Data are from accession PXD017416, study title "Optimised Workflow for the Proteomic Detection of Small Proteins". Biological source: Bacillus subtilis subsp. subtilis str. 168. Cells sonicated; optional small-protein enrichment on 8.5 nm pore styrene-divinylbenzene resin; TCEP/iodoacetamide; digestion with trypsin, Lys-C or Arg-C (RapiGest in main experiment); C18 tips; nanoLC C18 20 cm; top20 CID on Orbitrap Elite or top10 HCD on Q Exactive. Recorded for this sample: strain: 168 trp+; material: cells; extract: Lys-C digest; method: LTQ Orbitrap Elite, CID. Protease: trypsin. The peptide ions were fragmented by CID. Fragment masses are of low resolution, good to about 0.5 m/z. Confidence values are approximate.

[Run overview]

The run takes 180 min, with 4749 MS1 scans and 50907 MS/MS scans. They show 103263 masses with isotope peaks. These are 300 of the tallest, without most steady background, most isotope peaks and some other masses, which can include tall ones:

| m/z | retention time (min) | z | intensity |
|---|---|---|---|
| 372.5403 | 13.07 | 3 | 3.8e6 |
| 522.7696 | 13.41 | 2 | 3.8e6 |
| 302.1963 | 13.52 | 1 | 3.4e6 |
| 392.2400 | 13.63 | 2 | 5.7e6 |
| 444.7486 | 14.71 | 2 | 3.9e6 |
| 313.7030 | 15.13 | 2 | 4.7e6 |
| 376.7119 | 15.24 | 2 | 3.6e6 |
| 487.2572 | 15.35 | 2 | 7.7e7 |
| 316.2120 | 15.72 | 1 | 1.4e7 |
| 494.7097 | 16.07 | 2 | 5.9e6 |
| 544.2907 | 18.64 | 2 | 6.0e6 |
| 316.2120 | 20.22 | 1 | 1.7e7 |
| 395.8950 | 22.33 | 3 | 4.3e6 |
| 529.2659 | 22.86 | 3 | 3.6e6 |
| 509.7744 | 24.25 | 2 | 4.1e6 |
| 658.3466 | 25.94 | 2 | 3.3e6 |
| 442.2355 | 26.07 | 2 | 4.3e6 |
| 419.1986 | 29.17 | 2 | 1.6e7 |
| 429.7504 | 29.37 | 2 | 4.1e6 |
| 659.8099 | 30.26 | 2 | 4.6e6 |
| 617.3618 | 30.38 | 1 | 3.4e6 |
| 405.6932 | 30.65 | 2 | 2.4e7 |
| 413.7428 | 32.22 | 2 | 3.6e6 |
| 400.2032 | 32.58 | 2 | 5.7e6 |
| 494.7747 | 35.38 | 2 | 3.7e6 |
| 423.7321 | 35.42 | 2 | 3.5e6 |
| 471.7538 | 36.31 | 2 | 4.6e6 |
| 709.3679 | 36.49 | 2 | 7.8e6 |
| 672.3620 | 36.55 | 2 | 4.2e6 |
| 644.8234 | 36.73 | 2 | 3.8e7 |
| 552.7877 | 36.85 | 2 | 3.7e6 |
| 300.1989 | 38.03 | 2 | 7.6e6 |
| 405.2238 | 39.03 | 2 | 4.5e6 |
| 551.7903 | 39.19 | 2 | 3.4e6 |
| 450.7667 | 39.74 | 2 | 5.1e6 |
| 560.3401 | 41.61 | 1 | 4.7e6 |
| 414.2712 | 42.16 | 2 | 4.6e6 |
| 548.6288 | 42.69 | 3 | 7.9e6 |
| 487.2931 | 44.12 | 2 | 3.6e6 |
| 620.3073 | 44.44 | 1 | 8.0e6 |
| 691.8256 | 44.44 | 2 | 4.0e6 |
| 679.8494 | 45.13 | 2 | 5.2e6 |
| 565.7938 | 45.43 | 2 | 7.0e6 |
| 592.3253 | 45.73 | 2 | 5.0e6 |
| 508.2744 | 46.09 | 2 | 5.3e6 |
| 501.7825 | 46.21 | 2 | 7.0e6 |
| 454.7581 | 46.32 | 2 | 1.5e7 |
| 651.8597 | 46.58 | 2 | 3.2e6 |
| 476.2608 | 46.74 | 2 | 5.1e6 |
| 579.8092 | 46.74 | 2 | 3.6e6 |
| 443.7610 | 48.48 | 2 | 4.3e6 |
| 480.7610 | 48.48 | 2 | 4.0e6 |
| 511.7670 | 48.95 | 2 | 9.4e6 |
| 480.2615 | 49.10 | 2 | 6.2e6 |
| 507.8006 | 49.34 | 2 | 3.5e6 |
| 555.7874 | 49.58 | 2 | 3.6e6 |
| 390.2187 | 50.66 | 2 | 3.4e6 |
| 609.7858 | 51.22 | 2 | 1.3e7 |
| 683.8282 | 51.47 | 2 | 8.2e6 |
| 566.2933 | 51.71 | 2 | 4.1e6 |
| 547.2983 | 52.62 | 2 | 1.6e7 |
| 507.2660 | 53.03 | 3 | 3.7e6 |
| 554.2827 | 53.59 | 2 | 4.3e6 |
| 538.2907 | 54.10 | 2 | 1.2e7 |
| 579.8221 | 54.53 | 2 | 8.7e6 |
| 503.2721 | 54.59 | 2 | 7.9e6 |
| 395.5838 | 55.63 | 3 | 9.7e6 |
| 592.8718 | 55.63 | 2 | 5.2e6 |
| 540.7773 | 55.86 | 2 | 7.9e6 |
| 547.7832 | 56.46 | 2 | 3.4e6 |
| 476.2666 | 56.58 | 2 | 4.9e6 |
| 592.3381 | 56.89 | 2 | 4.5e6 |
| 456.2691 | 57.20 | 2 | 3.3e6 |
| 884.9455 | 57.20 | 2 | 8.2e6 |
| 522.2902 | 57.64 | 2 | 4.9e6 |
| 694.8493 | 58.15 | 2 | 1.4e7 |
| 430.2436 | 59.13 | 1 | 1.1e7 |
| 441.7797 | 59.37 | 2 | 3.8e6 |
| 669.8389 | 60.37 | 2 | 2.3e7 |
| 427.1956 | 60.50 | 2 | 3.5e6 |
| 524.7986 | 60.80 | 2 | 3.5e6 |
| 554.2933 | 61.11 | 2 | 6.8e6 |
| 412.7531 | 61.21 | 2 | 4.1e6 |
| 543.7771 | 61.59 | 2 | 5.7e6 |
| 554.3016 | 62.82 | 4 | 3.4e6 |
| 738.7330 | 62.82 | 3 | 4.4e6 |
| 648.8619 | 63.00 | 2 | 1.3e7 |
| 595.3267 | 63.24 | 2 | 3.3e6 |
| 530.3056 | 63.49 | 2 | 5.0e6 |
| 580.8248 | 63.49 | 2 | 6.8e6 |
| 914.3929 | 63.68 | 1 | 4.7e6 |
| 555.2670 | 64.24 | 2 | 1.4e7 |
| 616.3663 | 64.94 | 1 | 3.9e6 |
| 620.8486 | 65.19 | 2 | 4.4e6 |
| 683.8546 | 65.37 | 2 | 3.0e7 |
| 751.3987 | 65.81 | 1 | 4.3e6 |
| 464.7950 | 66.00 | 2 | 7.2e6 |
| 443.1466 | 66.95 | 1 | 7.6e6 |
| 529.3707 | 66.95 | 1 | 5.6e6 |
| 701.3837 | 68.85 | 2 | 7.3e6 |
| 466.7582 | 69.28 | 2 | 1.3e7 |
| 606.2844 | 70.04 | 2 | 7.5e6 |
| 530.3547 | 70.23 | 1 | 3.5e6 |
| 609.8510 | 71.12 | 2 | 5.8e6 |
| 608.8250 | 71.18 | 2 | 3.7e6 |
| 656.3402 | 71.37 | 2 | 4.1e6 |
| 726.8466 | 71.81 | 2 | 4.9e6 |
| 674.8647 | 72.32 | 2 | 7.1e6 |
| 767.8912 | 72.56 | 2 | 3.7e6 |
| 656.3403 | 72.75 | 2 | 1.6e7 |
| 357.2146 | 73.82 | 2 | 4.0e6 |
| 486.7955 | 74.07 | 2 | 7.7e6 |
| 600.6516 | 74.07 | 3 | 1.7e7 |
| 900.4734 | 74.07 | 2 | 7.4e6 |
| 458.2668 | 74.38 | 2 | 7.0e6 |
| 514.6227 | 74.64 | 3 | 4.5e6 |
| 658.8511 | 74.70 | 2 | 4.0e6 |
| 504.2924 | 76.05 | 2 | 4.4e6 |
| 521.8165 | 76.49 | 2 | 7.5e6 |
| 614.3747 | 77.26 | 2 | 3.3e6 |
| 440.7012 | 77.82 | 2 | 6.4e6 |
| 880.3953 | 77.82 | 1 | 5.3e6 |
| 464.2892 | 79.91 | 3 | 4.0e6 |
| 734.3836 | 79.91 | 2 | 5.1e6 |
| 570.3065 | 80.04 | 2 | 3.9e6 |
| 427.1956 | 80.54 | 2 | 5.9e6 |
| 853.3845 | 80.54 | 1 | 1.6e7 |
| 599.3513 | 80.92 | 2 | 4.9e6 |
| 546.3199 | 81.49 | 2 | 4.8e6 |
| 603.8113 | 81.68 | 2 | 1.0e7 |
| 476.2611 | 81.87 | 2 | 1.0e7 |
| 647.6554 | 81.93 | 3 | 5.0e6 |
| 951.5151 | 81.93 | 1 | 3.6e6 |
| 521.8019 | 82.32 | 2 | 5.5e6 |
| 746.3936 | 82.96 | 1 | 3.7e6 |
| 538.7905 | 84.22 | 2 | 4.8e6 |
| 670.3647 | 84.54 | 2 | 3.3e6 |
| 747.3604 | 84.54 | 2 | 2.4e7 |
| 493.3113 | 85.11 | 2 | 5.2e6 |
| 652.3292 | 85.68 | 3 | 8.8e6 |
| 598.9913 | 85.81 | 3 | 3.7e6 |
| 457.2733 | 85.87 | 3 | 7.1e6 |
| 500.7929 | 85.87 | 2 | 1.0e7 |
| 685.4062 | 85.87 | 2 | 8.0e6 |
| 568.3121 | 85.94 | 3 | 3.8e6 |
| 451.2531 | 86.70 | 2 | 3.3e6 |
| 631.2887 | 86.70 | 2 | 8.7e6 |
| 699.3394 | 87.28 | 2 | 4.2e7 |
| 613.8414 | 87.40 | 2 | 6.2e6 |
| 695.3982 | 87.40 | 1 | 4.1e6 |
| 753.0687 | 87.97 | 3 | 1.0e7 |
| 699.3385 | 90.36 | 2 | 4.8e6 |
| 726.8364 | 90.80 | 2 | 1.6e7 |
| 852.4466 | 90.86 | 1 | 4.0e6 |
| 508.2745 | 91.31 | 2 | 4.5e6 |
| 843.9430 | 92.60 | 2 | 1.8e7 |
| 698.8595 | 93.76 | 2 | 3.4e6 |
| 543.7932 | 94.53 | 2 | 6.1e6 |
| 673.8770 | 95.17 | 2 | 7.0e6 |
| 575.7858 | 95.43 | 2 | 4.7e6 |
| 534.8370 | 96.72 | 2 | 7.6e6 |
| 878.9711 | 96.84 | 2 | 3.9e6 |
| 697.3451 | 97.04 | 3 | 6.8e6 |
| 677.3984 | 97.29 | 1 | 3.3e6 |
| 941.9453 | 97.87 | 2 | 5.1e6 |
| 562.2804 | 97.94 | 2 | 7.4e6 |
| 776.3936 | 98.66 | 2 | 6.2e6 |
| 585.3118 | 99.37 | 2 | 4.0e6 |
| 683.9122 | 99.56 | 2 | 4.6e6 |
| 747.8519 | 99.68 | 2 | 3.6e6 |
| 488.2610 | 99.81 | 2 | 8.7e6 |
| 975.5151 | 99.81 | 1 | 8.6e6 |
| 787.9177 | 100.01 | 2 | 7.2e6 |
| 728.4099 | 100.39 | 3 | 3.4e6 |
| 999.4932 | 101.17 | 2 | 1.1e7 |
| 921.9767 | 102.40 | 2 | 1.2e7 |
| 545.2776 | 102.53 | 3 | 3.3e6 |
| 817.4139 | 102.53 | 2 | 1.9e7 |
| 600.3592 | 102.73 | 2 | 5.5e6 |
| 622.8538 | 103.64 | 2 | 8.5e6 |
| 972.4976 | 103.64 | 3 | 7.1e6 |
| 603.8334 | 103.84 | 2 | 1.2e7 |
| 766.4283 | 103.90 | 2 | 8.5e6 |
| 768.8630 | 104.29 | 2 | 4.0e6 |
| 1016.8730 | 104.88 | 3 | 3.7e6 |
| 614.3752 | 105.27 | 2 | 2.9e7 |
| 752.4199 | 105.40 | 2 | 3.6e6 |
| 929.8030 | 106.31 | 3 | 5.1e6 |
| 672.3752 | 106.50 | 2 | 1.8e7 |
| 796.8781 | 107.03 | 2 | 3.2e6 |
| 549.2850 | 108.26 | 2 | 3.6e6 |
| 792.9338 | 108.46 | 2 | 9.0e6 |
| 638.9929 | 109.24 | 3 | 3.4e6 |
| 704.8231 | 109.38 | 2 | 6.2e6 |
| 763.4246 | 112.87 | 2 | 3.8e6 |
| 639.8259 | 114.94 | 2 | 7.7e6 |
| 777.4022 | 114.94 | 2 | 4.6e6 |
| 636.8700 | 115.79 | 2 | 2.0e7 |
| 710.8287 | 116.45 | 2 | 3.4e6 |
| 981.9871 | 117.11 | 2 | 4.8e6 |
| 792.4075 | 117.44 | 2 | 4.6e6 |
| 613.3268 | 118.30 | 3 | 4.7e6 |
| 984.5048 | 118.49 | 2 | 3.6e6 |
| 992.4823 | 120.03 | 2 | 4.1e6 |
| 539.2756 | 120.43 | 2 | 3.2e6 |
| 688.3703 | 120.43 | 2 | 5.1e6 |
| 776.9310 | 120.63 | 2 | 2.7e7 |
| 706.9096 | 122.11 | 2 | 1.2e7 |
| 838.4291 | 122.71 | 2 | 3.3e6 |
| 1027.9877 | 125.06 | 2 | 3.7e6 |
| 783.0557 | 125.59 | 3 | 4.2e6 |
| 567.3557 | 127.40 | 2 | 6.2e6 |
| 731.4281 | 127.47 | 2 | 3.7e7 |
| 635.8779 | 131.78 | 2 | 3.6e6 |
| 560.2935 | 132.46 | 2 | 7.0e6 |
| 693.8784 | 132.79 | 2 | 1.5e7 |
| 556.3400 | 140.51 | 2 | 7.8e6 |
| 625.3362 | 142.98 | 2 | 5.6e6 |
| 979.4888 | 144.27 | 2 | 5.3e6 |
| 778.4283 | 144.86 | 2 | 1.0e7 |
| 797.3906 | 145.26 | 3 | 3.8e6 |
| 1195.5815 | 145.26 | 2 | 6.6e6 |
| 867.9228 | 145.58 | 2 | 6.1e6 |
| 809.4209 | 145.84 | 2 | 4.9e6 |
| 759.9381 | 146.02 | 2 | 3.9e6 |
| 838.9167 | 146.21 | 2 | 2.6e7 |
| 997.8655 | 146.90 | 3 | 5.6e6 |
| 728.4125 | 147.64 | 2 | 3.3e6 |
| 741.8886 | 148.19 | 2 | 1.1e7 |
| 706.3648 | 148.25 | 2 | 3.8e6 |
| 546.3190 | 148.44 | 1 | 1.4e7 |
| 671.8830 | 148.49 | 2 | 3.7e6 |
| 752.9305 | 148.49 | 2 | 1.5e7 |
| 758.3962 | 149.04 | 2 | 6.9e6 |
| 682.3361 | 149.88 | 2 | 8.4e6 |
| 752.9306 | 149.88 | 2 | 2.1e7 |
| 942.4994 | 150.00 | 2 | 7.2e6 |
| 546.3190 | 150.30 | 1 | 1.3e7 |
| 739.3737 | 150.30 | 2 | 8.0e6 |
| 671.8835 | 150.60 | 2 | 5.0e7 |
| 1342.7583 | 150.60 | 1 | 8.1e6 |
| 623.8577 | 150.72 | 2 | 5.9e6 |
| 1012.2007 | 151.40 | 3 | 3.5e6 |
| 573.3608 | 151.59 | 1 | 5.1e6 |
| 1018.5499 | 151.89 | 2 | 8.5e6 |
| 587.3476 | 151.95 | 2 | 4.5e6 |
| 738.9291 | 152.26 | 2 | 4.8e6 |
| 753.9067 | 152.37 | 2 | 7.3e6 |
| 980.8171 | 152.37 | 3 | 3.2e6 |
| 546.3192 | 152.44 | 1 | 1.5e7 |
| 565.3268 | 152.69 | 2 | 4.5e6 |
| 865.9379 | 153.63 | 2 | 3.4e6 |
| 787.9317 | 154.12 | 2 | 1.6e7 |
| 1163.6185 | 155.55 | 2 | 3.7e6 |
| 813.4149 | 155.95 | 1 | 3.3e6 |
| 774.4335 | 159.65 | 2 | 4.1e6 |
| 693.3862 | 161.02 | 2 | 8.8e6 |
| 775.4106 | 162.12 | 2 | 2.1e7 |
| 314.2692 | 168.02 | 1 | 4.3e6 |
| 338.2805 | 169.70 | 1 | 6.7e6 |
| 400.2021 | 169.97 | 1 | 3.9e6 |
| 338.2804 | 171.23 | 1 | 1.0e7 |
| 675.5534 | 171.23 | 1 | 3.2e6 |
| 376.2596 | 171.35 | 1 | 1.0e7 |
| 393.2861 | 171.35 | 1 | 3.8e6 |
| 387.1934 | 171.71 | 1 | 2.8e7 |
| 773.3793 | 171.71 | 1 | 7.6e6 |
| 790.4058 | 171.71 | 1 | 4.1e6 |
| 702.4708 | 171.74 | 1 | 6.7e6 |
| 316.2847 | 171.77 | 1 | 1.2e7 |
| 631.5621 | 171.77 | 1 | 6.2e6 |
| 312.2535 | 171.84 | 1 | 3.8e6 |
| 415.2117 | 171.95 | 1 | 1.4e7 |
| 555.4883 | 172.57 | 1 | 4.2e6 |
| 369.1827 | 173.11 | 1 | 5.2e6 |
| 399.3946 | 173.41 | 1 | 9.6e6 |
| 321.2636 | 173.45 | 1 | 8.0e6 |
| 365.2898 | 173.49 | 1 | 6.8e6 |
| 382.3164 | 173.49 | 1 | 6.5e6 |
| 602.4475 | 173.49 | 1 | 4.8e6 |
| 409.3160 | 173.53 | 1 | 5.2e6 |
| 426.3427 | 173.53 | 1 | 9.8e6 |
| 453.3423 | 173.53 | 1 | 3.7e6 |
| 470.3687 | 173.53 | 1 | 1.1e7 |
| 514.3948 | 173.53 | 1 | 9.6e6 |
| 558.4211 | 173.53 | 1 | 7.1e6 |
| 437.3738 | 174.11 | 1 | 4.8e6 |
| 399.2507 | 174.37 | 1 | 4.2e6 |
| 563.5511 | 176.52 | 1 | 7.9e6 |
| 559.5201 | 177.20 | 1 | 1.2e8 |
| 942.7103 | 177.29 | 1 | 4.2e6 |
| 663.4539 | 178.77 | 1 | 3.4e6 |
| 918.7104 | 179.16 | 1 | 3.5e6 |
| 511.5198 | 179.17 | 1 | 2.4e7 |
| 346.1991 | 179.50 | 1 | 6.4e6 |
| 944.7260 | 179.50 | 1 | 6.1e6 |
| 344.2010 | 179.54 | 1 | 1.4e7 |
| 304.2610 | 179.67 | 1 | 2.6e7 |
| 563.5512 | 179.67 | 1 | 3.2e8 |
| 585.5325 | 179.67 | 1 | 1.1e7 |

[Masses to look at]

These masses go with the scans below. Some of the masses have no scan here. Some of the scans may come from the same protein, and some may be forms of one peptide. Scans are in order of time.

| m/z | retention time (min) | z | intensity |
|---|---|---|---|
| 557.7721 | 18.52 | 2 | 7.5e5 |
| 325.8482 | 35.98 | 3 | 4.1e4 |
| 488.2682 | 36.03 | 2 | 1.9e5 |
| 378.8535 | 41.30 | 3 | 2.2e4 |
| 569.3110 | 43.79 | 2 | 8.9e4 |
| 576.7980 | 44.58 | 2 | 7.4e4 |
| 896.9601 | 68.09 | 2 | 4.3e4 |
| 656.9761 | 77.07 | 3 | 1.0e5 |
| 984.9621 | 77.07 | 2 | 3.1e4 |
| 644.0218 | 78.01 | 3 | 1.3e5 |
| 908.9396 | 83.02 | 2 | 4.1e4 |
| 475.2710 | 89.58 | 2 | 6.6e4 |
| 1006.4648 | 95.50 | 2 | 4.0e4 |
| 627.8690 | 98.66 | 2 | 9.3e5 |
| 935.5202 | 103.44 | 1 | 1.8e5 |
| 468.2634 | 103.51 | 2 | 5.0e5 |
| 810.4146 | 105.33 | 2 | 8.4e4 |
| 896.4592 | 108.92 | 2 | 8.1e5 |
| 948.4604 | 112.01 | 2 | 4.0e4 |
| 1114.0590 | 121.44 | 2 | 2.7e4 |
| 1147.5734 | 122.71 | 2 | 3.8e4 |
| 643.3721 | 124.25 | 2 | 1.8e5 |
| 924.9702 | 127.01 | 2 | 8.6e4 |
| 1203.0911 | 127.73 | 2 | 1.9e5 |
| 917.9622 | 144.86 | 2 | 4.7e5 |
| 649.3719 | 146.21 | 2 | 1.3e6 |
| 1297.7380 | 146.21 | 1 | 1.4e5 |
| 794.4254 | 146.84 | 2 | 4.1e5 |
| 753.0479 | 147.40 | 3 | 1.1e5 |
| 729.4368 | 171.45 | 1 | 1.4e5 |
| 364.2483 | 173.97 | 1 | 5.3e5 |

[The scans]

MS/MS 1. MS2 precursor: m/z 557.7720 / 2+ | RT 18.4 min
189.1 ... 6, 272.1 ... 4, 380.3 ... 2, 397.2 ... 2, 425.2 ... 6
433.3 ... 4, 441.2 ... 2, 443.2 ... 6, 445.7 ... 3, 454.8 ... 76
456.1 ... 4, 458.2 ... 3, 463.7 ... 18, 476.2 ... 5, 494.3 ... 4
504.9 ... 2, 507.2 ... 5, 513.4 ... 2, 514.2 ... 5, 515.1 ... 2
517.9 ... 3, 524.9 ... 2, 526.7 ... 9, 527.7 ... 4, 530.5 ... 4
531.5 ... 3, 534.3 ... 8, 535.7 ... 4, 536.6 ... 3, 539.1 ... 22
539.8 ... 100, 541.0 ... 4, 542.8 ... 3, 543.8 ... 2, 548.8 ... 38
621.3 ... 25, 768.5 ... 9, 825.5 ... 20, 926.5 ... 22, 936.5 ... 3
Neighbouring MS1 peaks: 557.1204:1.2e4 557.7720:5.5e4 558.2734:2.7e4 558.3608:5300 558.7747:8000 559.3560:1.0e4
Match: TSTGFSTGGATK
Chance of being right: 0.99
From: Deoxyribose-phosphate aldolase (deoC, P39121)
Assigned peaks:
189.1 b(2)
272.1 b(3)-H2O
433.3 y(5)
454.8 y(10)-H2O++
463.7 y(10)++
476.2 b(5)-H2O
494.3 b(5)
507.2 y(11)++
534.3 y(6)
548.8 precursor-H2O++
621.3 y(7)
768.5 y(8)
825.5 y(9)
926.5 y(10)

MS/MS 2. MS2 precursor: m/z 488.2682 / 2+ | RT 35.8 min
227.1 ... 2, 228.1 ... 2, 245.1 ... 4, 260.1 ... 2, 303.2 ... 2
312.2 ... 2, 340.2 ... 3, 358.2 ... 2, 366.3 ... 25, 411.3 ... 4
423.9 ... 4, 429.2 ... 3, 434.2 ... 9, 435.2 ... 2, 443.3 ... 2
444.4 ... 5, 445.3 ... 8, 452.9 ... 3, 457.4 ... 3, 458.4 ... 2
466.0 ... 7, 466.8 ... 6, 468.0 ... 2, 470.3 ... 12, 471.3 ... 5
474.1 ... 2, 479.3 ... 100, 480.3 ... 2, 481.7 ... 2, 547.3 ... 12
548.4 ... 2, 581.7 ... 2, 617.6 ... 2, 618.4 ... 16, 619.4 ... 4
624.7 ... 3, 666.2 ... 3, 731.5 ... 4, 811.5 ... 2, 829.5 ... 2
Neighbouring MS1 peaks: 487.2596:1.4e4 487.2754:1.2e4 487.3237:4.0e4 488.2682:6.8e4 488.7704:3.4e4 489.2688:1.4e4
Match: EDIALMRK
Chance of being right: 0.99
From: Deoxyribose-phosphate aldolase (deoC, P39121)
Assigned peaks:
227.1 b(2)-H2O
245.1 b(2)
303.2 y(2)
340.2 b(3)-H2O
358.2 b(3)
366.3 y(6)++
411.3 b(4)-H2O
423.9 y(7)++
429.2 b(4)
434.2 y(3)
435.2 y(3) isotope
479.3 precursor-H2O++
547.3 y(4)
548.4 y(4) isotope
618.4 y(5)
619.4 y(5) isotope
731.5 y(6)
811.5 b(7)-H2O

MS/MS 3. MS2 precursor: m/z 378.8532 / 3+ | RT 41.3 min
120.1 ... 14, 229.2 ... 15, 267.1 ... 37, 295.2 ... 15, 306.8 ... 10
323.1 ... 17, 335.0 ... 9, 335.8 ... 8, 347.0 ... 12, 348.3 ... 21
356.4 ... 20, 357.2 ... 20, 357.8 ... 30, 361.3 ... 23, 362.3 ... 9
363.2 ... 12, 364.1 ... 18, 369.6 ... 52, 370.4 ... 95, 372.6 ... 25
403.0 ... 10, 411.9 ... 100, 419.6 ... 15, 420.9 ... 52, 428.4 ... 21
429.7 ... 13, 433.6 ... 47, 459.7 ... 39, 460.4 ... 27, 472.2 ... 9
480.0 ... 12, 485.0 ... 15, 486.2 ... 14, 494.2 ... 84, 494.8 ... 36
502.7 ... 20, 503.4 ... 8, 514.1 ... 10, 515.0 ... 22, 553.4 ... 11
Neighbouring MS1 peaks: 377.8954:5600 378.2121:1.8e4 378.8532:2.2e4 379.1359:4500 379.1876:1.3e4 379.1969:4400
Match: FFEEYSGKK
Chance of being right: 0.98
From: Uncharacterized protein YobJ (yobJ, O34774)
Assigned peaks:
120.1 imm F
267.1 a(2)
295.2 b(2)
356.4 y(6)++
420.9 y(7)++
494.2 y(8)++
553.4 b(4)

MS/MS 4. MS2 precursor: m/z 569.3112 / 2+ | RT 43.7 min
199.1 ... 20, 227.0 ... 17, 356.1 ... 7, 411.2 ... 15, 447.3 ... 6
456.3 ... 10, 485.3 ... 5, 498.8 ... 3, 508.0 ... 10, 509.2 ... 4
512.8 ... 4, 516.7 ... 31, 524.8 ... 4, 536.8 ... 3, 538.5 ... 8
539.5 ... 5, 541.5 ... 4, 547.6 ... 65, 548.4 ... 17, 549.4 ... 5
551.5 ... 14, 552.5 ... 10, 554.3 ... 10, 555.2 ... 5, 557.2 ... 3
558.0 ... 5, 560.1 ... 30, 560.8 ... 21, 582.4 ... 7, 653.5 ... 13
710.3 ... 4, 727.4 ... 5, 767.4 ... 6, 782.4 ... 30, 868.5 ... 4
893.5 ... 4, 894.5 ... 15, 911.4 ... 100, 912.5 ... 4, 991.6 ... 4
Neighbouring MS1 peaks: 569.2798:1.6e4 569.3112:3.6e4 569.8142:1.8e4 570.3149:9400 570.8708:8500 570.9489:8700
Match: LIEEAK(+43.01)TYK
Chance of being right: 0.90
From: Deoxyribose-phosphate aldolase (deoC, P39121)
Assigned peaks:
199.1 a(2)
227.0 b(2)
356.1 b(3)
411.2 y(3)
447.3 y(7)-H2O++
456.3 y(7)++
485.3 b(4)
512.8 y(8)++
560.1 precursor-H2O++
582.4 y(4)
653.5 y(5)
710.3 b(6)-NH3
727.4 b(6)
782.4 y(6)
893.5 y(7)-H2O
894.5 y(7)-NH3
911.4 y(7)
912.5 y(7) isotope
991.6 b(8)

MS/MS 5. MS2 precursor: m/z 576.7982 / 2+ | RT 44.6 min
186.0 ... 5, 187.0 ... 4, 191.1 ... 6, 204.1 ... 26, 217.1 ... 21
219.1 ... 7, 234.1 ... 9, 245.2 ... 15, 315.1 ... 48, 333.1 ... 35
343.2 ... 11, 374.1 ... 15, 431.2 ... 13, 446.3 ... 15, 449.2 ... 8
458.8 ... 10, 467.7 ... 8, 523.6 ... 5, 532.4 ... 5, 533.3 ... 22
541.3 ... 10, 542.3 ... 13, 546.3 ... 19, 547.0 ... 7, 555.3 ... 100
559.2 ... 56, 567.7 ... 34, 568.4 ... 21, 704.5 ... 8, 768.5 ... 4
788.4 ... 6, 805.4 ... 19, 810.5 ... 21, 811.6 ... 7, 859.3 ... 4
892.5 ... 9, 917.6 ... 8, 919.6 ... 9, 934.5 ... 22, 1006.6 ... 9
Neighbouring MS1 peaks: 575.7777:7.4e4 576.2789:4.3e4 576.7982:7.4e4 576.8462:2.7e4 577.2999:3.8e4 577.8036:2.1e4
Match: AFETK(+43.01)DAISK
Chance of being right: 0.90
From: Deoxyribose-phosphate aldolase (deoC, P39121)
Assigned peaks:
191.1 a(2)
217.1 y(2)-NH3
219.1 b(2)
234.1 y(2)
431.2 b(4)-H2O
449.2 b(4)
458.8 y(8)-H2O++
467.7 y(8)++
532.4 y(9)-H2O++
533.3 y(5)
541.3 y(9)++
567.7 precursor-H2O++
704.5 y(6)
805.4 y(7)
917.6 y(8)-NH3
919.6 b(8)
934.5 y(8)
1006.6 b(9)

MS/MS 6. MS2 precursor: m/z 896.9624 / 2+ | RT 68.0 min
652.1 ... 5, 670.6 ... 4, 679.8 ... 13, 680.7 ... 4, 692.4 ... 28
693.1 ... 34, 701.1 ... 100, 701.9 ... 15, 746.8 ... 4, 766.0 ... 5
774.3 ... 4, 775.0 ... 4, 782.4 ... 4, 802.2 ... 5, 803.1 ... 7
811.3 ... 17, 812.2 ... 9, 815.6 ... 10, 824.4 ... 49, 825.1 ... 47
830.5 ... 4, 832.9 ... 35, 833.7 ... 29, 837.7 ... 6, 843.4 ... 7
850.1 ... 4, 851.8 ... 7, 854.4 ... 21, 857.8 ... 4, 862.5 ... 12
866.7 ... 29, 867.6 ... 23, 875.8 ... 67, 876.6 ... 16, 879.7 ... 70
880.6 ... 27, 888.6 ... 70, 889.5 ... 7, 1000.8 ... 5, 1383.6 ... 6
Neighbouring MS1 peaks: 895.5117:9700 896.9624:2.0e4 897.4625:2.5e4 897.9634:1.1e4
Match: no confident match

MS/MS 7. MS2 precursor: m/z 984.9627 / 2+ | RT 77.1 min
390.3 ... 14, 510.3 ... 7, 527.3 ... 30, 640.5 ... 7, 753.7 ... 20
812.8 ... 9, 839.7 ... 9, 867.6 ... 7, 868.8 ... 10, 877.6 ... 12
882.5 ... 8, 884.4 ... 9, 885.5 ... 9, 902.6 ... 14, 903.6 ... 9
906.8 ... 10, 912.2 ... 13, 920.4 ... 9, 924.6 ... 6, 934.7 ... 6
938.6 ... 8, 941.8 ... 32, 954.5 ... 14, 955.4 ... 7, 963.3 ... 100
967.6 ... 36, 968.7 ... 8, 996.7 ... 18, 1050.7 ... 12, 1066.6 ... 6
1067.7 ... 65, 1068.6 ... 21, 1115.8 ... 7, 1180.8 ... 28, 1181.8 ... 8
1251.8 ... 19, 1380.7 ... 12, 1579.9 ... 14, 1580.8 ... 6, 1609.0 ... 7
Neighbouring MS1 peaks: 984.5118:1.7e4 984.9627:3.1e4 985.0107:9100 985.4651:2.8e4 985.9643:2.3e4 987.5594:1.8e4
Match: TNEEDEALANELIHNEK
Chance of being right: 0.99
From: Aminodeoxychorismate synthase component 1 (pabB, P28820)
Assigned peaks:
390.3 y(3)
510.3 y(4)-NH3
527.3 y(4)
640.5 y(5)
753.7 y(6)
877.6 y(15)++
882.5 y(7)
884.4 b(8)-H2O
885.5 b(8)-NH3
902.6 b(8)
903.6 b(8) isotope
912.2 b(16)++
934.7 y(16)++
996.7 y(8)
1050.7 y(9)-NH3
1067.7 y(9)
1068.6 y(9) isotope
1180.8 y(10)
1181.8 y(10) isotope
1251.8 y(11)
1380.7 y(12)
1579.9 b(14)
1580.8 b(14) isotope

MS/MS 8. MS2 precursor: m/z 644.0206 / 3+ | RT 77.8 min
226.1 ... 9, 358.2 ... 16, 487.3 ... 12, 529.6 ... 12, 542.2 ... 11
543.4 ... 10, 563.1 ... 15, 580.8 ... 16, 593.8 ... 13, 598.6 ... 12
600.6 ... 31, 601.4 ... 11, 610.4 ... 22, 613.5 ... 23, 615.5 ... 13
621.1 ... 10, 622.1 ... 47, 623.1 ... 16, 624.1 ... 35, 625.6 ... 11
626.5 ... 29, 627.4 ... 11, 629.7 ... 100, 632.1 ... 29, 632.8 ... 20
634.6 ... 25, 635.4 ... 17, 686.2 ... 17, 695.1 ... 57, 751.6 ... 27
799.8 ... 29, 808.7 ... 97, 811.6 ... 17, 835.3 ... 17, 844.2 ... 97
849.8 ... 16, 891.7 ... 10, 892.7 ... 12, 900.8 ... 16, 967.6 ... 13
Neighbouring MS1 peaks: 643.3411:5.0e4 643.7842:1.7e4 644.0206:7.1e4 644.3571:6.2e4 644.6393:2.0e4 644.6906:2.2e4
Match: (+43.01)-SLANIIDHTALKPHTQK
Chance of being right: 0.80
From: Deoxyribose-phosphate aldolase (deoC, P39121), if the peptide is right
Assigned peaks:
226.1 b(2)-H2O
358.2 y(3)-H2O
542.2 b(5)
580.8 y(10)++
600.6 y(16)+++
610.4 y(5)
695.1 y(12)++
751.6 y(13)++
808.7 y(14)++
844.2 y(15)++
892.7 b(16)++
900.8 y(16)++

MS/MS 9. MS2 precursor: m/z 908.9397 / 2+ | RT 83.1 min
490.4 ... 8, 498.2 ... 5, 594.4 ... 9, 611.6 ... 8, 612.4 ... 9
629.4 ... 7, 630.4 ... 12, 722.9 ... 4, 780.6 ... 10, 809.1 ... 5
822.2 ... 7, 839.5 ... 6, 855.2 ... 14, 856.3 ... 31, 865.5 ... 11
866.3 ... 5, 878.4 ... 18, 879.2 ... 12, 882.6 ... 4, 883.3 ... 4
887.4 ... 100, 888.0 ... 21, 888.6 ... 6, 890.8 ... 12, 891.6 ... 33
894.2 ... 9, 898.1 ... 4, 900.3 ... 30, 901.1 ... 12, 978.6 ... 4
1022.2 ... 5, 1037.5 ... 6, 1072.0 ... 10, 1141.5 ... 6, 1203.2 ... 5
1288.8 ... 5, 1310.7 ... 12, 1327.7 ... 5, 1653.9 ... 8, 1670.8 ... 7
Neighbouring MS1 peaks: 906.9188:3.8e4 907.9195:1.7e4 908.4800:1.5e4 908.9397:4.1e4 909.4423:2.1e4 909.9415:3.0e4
Match: unassigned

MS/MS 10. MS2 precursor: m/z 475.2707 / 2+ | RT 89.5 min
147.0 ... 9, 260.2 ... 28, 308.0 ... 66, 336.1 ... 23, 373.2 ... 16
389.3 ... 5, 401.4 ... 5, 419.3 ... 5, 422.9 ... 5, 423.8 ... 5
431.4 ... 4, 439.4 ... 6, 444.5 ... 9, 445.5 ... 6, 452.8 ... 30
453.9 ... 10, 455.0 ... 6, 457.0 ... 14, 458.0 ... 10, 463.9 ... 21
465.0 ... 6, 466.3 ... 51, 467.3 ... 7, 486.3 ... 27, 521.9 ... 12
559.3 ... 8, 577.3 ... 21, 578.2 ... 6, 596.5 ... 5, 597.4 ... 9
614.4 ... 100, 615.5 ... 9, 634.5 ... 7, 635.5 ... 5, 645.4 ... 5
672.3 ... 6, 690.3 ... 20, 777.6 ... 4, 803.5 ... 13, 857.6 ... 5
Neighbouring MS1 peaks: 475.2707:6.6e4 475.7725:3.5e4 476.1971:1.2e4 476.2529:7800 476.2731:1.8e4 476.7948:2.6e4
Match: (+57.02)-DYQLLLK
Chance of being right: 0.85
From: Protein YtsP (ytsP, O34553)
Assigned peaks:
147.0 y(1)
260.2 y(2)
308.0 a(2)
336.1 b(2)
373.2 y(3)
389.3 y(6)++
466.3 precursor-H2O++
486.3 y(4)
559.3 b(4)-H2O
577.3 b(4)
578.2 b(4) isotope
597.4 y(5)-NH3
614.4 y(5)
615.5 y(5) isotope
672.3 b(5)-H2O
690.3 b(5)
777.6 y(6)
803.5 b(6)

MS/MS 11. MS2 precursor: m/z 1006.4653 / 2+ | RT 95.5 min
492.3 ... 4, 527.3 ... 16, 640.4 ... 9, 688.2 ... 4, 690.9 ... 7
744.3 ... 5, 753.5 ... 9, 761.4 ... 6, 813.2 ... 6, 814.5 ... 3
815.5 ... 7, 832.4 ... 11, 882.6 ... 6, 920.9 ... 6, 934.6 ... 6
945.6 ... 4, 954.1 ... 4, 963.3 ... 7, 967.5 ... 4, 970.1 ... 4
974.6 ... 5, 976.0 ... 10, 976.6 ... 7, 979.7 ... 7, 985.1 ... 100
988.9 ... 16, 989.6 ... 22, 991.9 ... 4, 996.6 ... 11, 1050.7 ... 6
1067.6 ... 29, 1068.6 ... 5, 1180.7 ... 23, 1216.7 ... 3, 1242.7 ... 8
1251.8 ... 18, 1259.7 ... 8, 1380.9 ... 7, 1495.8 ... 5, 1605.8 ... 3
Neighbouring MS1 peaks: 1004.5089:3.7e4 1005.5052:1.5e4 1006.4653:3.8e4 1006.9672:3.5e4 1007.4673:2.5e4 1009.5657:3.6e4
Relative to scan 7, this peptide measures about 43.01 Da heavier. The peaks in common include scan 7's y(6), y(7), y(8), y(9), y(10), y(11), y(12) and y(16)++. Moved by the same mass: scan 7's b(8) to 945.6.
Match: (+43.01)-TNEEDEALANELIHNEK
Chance of being right: 0.85
From: Aminodeoxychorismate synthase component 1 (pabB, P28820)
Assigned peaks:
527.3 y(4)
640.4 y(5)
690.9 y(12)++
744.3 b(6)-NH3
753.5 y(6)
761.4 b(6)
813.2 y(14)++
814.5 b(7)-H2O
815.5 b(7)-NH3
832.4 b(7)
882.6 y(7)
934.6 y(16)++
945.6 b(8)
979.7 y(8)-NH3
996.6 y(8)
1050.7 y(9)-NH3
1067.6 y(9)
1068.6 y(9) isotope
1180.7 y(10)
1242.7 b(11)-NH3
1251.8 y(11)
1259.7 b(11)
1380.9 y(12)
1495.8 y(13)
1605.8 b(14)-NH3

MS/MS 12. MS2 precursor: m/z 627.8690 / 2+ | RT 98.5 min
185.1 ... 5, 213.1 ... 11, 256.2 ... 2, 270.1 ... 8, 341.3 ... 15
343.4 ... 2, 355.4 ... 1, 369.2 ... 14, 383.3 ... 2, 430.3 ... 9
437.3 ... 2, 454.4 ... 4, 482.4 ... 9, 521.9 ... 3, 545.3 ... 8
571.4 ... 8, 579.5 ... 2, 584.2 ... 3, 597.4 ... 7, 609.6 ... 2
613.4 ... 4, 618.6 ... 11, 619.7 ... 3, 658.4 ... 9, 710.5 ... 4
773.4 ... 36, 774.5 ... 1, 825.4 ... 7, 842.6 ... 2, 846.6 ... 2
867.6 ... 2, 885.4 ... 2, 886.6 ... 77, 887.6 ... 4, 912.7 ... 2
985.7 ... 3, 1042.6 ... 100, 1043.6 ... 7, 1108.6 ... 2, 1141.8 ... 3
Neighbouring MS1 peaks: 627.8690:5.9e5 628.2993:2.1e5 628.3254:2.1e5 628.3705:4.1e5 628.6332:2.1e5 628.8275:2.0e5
Match: IVGVLDIDSPVK
Chance of being right: 0.99
From: Protein YtsP (ytsP, O34553)
Assigned peaks:
185.1 a(2)
213.1 b(2)
270.1 b(3)
341.3 a(4)
369.2 b(4)
430.3 y(4)
454.4 a(5)
482.4 b(5)
521.9 y(10)++
545.3 y(5)
571.4 y(11)++
597.4 b(6)
618.6 precursor-H2O++
658.4 y(6)
710.5 b(7)
773.4 y(7)
774.5 y(7) isotope
825.4 b(8)
886.6 y(8)
887.6 y(8) isotope
912.7 b(9)
985.7 y(9)
1042.6 y(10)
1043.6 y(10) isotope
1108.6 b(11)
1141.8 y(11)

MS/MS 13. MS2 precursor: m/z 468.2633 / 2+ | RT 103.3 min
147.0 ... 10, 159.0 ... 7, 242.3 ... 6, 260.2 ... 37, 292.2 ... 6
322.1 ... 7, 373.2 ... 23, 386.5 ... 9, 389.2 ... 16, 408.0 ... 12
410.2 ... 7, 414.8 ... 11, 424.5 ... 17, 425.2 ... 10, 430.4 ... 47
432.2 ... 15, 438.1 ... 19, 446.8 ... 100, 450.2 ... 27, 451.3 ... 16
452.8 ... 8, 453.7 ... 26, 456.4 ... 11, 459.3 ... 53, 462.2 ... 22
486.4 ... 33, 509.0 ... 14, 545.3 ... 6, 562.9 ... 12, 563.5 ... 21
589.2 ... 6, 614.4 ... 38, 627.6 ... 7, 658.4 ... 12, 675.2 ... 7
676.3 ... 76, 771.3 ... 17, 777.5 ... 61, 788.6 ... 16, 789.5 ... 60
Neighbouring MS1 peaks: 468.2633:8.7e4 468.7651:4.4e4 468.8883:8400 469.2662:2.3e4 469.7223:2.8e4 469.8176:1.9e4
Relative to scan 10, this peptide measures about 14.01 Da lighter. Recurring here: scan 10's y(1), y(2), y(3), y(4), y(5), y(6) and y(6)++. Shifted by that mass: scan 10's b(2) to 322.1, b(5) to 676.3, b(6) to 789.5.
Match: (+43.01)-DYQLLLK
Chance of being right: 0.85
From: Protein YtsP (ytsP, O34553)
Assigned peaks:
147.0 y(1)
159.0 b(1)
242.3 y(2)-H2O
260.2 y(2)
322.1 b(2)
373.2 y(3)
389.2 y(6)++
432.2 b(3)-H2O
450.2 b(3)
459.3 precursor-H2O++
486.4 y(4)
545.3 b(4)-H2O
614.4 y(5)
658.4 b(5)-H2O
676.3 b(5)
777.5 y(6)
789.5 b(6)

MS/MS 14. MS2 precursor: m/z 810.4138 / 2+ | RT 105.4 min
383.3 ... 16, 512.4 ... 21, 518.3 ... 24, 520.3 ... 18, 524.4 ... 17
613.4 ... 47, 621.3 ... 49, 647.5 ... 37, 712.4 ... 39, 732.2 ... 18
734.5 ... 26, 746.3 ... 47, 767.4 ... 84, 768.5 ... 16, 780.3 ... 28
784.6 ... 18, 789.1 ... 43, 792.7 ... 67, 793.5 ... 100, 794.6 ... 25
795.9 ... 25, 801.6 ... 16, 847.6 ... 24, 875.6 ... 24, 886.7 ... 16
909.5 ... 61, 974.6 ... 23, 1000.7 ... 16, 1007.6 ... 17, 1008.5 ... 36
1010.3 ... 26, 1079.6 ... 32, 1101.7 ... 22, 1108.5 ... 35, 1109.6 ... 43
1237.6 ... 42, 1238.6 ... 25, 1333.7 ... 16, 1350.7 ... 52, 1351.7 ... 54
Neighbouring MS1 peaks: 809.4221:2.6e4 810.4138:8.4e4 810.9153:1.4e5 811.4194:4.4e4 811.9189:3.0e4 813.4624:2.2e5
Match: (+57.02)-VIIETC(+57.02)LLTDEEK
Chance of being right: 0.90
From: Deoxyribose-phosphate aldolase (deoC, P39121)
Assigned peaks:
383.3 b(3)
512.4 b(4)
520.3 y(4)
613.4 b(5)
621.3 y(5)
734.5 y(6)
801.6 precursor-H2O++
847.6 y(7)
1007.6 y(8)
1108.5 y(9)
1237.6 y(10)
1238.6 y(10) isotope
1333.7 y(11)-NH3
1350.7 y(11)
1351.7 y(11) isotope

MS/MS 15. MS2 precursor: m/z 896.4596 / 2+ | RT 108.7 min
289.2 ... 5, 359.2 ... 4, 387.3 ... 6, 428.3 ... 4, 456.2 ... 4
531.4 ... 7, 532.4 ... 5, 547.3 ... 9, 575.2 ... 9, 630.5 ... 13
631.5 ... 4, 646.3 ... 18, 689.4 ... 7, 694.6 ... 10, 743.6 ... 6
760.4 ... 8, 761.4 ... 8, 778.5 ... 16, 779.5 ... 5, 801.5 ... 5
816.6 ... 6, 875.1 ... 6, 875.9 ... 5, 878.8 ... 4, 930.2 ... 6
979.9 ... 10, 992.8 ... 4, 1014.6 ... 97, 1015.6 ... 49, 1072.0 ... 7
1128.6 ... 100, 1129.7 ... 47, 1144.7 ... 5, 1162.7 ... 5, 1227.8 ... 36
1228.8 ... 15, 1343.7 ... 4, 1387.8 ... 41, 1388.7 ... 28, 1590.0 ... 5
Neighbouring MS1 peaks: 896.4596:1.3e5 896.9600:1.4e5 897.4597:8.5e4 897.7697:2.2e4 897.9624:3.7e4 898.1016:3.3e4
Match: FASVC(+57.02)VNPTWVELAAK
Chance of being right: 0.99
From: Deoxyribose-phosphate aldolase (deoC, P39121)
Assigned peaks:
387.3 b(4)-H2O
531.4 y(5)
547.3 b(5)-H2O
630.5 y(6)
631.5 y(6) isotope
646.3 b(6)-H2O
694.6 y(12)++
760.4 b(7)-H2O
761.4 b(7)-NH3
778.5 b(7) or y(14)-H2O++
816.6 y(7)
1014.6 y(9)
1015.6 y(9) isotope
1128.6 y(10)
1129.7 y(10) isotope
1144.7 b(10)-H2O
1162.7 b(10)
1227.8 y(11)
1228.8 y(11) isotope
1387.8 y(12)
1388.7 y(12) isotope

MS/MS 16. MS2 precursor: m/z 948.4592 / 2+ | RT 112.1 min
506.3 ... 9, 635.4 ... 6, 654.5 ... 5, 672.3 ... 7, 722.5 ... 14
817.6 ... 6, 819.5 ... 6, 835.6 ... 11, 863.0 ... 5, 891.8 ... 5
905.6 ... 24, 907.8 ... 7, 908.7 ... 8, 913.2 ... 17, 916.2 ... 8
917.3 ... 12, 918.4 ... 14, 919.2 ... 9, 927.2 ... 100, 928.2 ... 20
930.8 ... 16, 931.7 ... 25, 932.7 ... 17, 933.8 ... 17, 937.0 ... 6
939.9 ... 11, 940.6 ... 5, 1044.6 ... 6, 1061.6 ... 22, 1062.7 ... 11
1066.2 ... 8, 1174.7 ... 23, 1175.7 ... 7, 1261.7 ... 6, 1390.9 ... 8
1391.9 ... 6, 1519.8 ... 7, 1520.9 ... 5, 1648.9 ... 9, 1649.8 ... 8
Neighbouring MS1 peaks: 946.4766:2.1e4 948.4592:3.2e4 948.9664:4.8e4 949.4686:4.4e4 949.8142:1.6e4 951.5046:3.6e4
Match: (+43.01)-AFAMQRALELSEEETK
Chance of being right: 0.80
From: Aminodeoxychorismate synthase component 1 (pabB, P28820), if the peptide is right
Assigned peaks:
506.3 y(4)
635.4 y(5)
722.5 y(6)
817.6 y(7)-H2O
819.5 b(7)
835.6 y(7)
891.8 y(15)++
939.9 precursor-H2O++
1044.6 b(9)-NH3
1061.6 b(9)
1062.7 b(9) isotope
1174.7 b(10)
1175.7 b(10) isotope
1261.7 b(11)
1390.9 b(12)
1391.9 b(12) isotope
1519.8 b(13)
1520.9 b(13) isotope
1648.9 b(14)
1649.8 b(14) isotope

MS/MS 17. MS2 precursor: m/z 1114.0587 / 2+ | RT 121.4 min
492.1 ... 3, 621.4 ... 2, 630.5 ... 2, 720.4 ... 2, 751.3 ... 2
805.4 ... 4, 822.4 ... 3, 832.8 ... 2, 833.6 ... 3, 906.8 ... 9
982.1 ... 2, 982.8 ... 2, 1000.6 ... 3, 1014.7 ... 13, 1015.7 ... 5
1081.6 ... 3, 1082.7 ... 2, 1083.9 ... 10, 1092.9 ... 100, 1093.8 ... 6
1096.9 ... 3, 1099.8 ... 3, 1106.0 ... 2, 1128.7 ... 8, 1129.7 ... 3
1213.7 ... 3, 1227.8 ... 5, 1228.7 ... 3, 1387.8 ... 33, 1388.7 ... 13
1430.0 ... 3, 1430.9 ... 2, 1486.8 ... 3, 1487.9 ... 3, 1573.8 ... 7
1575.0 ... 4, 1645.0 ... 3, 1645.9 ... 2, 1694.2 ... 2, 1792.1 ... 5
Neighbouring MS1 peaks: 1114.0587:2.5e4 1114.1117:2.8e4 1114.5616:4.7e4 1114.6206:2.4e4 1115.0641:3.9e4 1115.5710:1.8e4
Compared with scan 15, this peptide measures about 435.20 Da heavier. Recurring here: scan 15's y(6), y(9), y(10), y(11) and y(12).
Match: TYK(+43.01)FASVC(+57.02)VNPTWVELAAK
Chance of being right: 0.55
Not ruled out: (+43.01)-TYKFASVC(+57.02)VNPTWVELAAK, 0.35
From: Deoxyribose-phosphate aldolase (deoC, P39121)
Assigned peaks, taking the likeliest candidate:
630.5 y(6)
822.4 b(7)-H2O
982.1 y(17)++
1000.6 b(8)
1014.7 y(9)
1015.7 y(9) isotope
1081.6 b(9)-H2O
1099.8 b(9)
1128.7 y(10)
1129.7 y(10) isotope
1213.7 b(10)
1227.8 y(11)
1228.7 y(11) isotope
1387.8 y(12)
1388.7 y(12) isotope
1486.8 y(13)
1487.9 y(13) isotope
1573.8 y(14)
1575.0 y(14) isotope
1645.0 y(15)
1645.9 y(15) isotope
1792.1 y(16)

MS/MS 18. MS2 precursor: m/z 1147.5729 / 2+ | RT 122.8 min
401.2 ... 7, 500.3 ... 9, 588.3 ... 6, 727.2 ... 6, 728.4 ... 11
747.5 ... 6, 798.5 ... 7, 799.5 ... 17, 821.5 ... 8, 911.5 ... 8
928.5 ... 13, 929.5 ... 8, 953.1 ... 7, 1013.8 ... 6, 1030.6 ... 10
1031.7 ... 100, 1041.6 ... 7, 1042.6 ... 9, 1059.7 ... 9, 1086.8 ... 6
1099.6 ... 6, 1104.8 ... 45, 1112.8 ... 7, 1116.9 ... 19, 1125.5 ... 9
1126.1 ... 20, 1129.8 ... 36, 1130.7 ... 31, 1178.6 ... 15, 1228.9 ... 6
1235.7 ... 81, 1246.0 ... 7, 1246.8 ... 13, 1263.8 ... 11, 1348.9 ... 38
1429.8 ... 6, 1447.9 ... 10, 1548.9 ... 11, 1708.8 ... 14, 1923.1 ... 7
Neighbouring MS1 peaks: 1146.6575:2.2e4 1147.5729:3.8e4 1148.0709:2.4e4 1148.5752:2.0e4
Match: no peptide assigned

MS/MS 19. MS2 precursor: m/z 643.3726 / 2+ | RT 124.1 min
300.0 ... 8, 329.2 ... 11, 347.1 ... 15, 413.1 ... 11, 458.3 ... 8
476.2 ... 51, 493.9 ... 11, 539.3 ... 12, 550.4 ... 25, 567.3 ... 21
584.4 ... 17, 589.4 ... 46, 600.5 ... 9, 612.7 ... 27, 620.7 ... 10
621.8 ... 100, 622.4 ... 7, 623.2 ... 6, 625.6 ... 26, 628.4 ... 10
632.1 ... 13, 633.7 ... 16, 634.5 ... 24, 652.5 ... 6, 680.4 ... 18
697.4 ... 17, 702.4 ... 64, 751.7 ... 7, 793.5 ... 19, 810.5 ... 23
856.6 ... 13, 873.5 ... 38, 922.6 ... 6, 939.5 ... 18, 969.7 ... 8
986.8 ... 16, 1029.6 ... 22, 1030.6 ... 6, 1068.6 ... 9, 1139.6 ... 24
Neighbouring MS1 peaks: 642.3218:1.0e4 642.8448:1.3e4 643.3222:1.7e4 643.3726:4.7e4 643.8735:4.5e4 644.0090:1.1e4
Match: ADILK(+43.01)LIEEAK
Chance of being right: 0.90
From: Deoxyribose-phosphate aldolase (deoC, P39121)
Assigned peaks:
329.2 y(3)-H2O
347.1 y(3)
413.1 b(4)
458.3 y(4)-H2O
476.2 y(4)
493.9 y(8)++
550.4 y(9)++
567.3 b(5)-NH3
584.4 b(5)
589.4 y(5)
634.5 precursor-H2O++
680.4 b(6)-NH3
697.4 b(6)
702.4 y(6)
793.5 b(7)-NH3
810.5 b(7)
856.6 y(7)-NH3
873.5 y(7)
922.6 b(8)-NH3
939.5 b(8)
969.7 y(8)-NH3
1068.6 b(9)
1139.6 b(10)

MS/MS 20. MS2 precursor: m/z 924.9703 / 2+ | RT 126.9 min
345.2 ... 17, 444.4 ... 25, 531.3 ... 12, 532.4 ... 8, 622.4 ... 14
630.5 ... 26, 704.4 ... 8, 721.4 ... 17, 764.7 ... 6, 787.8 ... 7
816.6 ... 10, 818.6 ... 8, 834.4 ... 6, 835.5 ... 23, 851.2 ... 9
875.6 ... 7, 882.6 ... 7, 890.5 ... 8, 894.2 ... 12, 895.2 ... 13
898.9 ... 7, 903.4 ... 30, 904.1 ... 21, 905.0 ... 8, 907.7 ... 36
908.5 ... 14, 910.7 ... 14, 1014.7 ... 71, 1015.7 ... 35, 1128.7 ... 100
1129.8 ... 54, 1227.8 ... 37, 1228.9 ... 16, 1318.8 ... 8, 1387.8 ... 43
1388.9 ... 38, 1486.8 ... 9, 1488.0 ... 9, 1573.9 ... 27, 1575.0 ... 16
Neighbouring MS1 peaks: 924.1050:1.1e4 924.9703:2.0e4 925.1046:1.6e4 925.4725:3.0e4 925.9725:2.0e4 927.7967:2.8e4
Match: (+57.02)-FASVC(+57.02)VNPTWVELAAK
Chance of being right: 0.45
From: Deoxyribose-phosphate aldolase (deoC, P39121), if the peptide is right
Assigned peaks:
345.2 b(3)-H2O
444.4 b(4)-H2O
531.3 y(5)
622.4 b(5)
630.5 y(6)
704.4 b(6)-NH3
721.4 b(6)
787.8 y(14)++
816.6 y(7)
818.6 b(7)-NH3
835.5 b(7)
1014.7 y(9)
1015.7 y(9) isotope
1128.7 y(10)
1129.8 y(10) isotope
1227.8 y(11)
1228.9 y(11) isotope
1318.8 b(11)
1387.8 y(12)
1388.9 y(12) isotope
1486.8 y(13)
1488.0 y(13) isotope
1573.9 y(14)
1575.0 y(14) isotope

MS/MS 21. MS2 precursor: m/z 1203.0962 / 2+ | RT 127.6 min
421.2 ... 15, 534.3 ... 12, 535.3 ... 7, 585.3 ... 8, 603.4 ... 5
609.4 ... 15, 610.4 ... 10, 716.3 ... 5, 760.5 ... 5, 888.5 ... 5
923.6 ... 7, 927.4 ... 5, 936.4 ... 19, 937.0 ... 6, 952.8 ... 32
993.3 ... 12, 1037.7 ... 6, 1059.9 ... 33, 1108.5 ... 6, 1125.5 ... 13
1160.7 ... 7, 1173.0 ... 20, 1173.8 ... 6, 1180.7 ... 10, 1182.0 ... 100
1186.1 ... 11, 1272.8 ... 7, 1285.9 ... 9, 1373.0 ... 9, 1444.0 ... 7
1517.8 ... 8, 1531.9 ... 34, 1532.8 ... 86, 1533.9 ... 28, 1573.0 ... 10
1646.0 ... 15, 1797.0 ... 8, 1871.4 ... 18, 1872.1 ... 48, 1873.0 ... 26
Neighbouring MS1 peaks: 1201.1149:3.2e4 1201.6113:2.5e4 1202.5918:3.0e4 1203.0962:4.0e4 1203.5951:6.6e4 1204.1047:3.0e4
Match: (+43.01)-EDVDTMVEAGASRIGASAGVSIVK
Chance of being right: 0.40
From: Deoxyribose-phosphate aldolase (deoC, P39121), if the peptide is right
Assigned peaks:
585.3 b(5)-H2O
603.4 b(5)
716.3 b(6)-H2O
760.5 y(8)
888.5 y(10)
952.8 y(20)++
1059.9 y(22)++
1108.5 y(23)-H2O++
1373.0 y(15)
1444.0 y(16)
1517.8 b(14)
1573.0 y(17)
1646.0 b(16)

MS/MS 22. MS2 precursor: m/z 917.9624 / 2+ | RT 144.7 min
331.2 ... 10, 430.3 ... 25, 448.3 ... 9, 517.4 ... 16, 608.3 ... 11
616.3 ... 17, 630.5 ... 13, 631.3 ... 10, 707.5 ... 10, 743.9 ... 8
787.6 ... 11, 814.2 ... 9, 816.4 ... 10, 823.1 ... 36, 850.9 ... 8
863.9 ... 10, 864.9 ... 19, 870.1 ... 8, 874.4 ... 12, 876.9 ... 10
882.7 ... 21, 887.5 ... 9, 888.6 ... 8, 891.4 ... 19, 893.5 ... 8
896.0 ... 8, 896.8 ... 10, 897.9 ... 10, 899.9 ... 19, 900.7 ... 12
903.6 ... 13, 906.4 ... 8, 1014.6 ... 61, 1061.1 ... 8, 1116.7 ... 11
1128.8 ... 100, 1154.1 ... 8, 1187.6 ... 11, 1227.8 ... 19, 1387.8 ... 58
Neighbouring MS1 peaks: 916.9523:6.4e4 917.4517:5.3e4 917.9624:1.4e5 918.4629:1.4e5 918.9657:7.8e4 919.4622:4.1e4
Against scan 15, this peptide measures about 43.01 Da heavier. The peaks in common include that scan's y(6), y(7), y(9), y(10), y(11) and y(12).
Match: (+43.01)-FASVC(+57.02)VNPTWVELAAK
Chance of being right: 0.80
From: Deoxyribose-phosphate aldolase (deoC, P39121), if the peptide is right
Assigned peaks:
331.2 b(3)-H2O
430.3 b(4)-H2O
448.3 b(4)
608.3 b(5)
630.5 y(6)
707.5 b(6)
743.9 y(13)++
787.6 y(14)++
816.4 y(7)
823.1 y(15)++
1014.6 y(9)
1128.8 y(10)
1187.6 b(10)-H2O
1227.8 y(11)
1387.8 y(12)

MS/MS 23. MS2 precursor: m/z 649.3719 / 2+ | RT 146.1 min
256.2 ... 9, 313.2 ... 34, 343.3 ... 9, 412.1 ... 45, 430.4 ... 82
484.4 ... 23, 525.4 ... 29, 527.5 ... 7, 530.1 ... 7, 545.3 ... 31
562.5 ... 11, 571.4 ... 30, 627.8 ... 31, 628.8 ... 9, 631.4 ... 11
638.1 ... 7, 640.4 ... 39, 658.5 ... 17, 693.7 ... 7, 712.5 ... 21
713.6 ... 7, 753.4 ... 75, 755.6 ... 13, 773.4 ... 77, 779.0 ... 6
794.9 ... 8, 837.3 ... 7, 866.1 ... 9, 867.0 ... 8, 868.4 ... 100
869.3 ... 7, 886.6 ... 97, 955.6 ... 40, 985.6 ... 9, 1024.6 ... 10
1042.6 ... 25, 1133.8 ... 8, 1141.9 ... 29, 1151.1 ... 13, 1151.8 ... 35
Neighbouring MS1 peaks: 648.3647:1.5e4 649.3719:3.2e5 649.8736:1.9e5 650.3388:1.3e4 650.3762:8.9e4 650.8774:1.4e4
Compared with scan 12, this peptide measures about 43.01 Da heavier. Shared peaks include that scan's y(5), y(6), y(7), y(8), y(9), y(10), y(11) and y(11)++. Moved by the same mass: that scan's b(2) to 256.2, b(3) to 313.2, b(5) to 525.4, b(7) to 753.4, b(9) to 955.6.
Match: (+43.01)-IVGVLDIDSPVK
Chance of being right: 0.90
From: Protein YtsP (ytsP, O34553)
Assigned peaks:
256.2 b(2)
313.2 b(3)
343.3 y(3)
430.4 y(4)
484.4 y(9)-H2O++
525.4 b(5)
527.5 y(5)-H2O
545.3 y(5)
562.5 y(11)-H2O++
571.4 y(11)++
658.5 y(6)
753.4 b(7)
773.4 y(7)
886.6 y(8)
955.6 b(9)
985.6 y(9)
1024.6 y(10)-H2O or a(10)
1042.6 y(10)
1133.8 b(11)-H2O
1141.9 y(11)
1151.8 b(11)

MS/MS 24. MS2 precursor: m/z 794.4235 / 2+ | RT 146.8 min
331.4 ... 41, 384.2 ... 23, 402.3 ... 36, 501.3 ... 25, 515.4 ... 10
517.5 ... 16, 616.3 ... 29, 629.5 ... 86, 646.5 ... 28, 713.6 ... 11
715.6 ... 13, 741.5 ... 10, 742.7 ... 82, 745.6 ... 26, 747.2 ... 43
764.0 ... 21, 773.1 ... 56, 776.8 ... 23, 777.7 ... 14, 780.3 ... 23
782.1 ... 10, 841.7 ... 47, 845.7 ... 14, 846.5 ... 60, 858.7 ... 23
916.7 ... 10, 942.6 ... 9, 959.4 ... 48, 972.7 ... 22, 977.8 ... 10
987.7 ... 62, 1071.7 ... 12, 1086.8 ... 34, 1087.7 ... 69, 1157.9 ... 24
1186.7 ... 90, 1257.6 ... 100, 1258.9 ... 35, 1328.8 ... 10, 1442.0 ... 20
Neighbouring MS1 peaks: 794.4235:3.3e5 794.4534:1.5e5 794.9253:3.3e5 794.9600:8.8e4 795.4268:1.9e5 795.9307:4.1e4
Match: (+43.01)-GATEVDMVINIAALK
Chance of being right: 0.85
From: Deoxyribose-phosphate aldolase (deoC, P39121)
Assigned peaks:
331.4 y(3)
384.2 b(4)-H2O
402.3 b(4)
501.3 b(5)
515.4 y(5)
616.3 b(6)
629.5 y(6)
742.7 y(7)
747.2 b(7)
841.7 y(8)
846.5 b(8)
959.4 b(9)
972.7 y(9)
1087.7 y(10)
1186.7 y(11)
1257.6 b(12)
1328.8 b(13)
1442.0 b(14)

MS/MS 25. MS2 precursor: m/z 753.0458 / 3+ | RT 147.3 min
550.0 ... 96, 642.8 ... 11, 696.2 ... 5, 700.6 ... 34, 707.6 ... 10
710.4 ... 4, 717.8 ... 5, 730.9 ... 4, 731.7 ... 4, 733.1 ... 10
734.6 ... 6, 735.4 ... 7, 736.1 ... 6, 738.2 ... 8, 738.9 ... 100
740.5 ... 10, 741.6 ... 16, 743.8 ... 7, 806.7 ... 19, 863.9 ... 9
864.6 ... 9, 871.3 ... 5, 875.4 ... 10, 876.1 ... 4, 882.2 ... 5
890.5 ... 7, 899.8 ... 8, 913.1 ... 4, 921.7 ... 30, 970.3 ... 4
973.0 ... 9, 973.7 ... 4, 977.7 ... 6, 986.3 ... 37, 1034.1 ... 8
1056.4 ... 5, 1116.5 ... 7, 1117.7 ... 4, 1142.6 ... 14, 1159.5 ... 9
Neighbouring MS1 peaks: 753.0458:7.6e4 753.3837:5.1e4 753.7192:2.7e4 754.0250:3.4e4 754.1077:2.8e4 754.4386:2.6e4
Match: (+43.01)-DKEDDVVEADIRGVVEAVAGK
Chance of being right: 0.35
From: Deoxyribose-phosphate aldolase (deoC, P39121), if the peptide is right
Assigned peaks:
550.0 y(11)++
642.8 y(13)++
700.6 y(20)+++
707.6 y(14)++
806.7 y(16)++
863.9 y(17)++
921.7 y(18)++
986.3 y(19)++
1159.5 b(10)

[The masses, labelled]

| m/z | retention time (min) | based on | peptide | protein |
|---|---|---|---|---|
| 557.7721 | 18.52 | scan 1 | TSTGFSTGGATK | deoC |
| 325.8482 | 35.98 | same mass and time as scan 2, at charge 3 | EDIALMRK | deoC |
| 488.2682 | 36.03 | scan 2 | EDIALMRK | deoC |
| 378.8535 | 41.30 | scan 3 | FFEEYSGKK | yobJ |
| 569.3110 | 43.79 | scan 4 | LIEEAK(+43.01)TYK | deoC |
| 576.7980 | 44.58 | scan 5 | AFETK(+43.01)DAISK | deoC |
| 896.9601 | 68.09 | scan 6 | unknown | - |
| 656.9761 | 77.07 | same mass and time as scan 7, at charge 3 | TNEEDEALANELIHNEK | pabB |
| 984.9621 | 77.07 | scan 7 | TNEEDEALANELIHNEK | pabB |
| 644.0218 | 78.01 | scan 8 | (+43.01)-SLANIIDHTALKPHTQK (uncertain) | deoC, if the peptide is right |
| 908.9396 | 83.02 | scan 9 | unknown | - |
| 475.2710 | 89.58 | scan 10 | (+57.02)-DYQLLLK | ytsP |
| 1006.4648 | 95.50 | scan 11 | (+43.01)-TNEEDEALANELIHNEK | pabB |
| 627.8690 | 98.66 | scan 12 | IVGVLDIDSPVK | ytsP |
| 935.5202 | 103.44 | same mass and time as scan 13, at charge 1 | (+43.01)-DYQLLLK | ytsP |
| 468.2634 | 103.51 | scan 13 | (+43.01)-DYQLLLK | ytsP |
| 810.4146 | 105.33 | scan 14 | (+57.02)-VIIETC(+57.02)LLTDEEK | deoC |
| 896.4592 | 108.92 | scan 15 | FASVC(+57.02)VNPTWVELAAK | deoC |
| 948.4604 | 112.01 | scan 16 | (+43.01)-AFAMQRALELSEEETK (uncertain) | pabB, if the peptide is right |
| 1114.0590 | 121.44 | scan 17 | TYK(+43.01)FASVC(+57.02)VNPTWVELAAK (site uncertain) | deoC |
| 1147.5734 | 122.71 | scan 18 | unknown | - |
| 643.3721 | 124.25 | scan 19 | ADILK(+43.01)LIEEAK | deoC |
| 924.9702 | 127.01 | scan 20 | (+57.02)-FASVC(+57.02)VNPTWVELAAK (only a guess) | deoC, if the peptide is right |
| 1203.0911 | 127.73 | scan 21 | (+43.01)-EDVDTMVEAGASRIGASAGVSIVK (only a guess) | deoC, if the peptide is right |
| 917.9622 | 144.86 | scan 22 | (+43.01)-FASVC(+57.02)VNPTWVELAAK (uncertain) | deoC, if the peptide is right |
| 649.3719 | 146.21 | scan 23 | (+43.01)-IVGVLDIDSPVK | ytsP |
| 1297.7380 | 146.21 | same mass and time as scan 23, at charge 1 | (+43.01)-IVGVLDIDSPVK | ytsP |
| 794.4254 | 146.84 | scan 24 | (+43.01)-GATEVDMVINIAALK | deoC |
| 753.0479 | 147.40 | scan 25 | (+43.01)-DKEDDVVEADIRGVVEAVAGK (only a guess) | deoC, if the peptide is right |
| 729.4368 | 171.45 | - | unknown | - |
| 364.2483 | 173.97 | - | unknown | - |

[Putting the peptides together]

- Scans 1, 2, 4, 5, 14, 15, 17, 19 and 24: 9 peptides of Deoxyribose-phosphate aldolase (deoC, P39121). These scans cover residues 19-48, 74-98, 124-136 and 153-172 of its 223 residues. Scans 8, 20, 21, 22 and 25 may belong here too.
- Scans 10, 12, 13 and 23: 2 peptides of Protein YtsP (ytsP, O34553). These scans cover residues 14-20 and 128-139 of its 163 residues.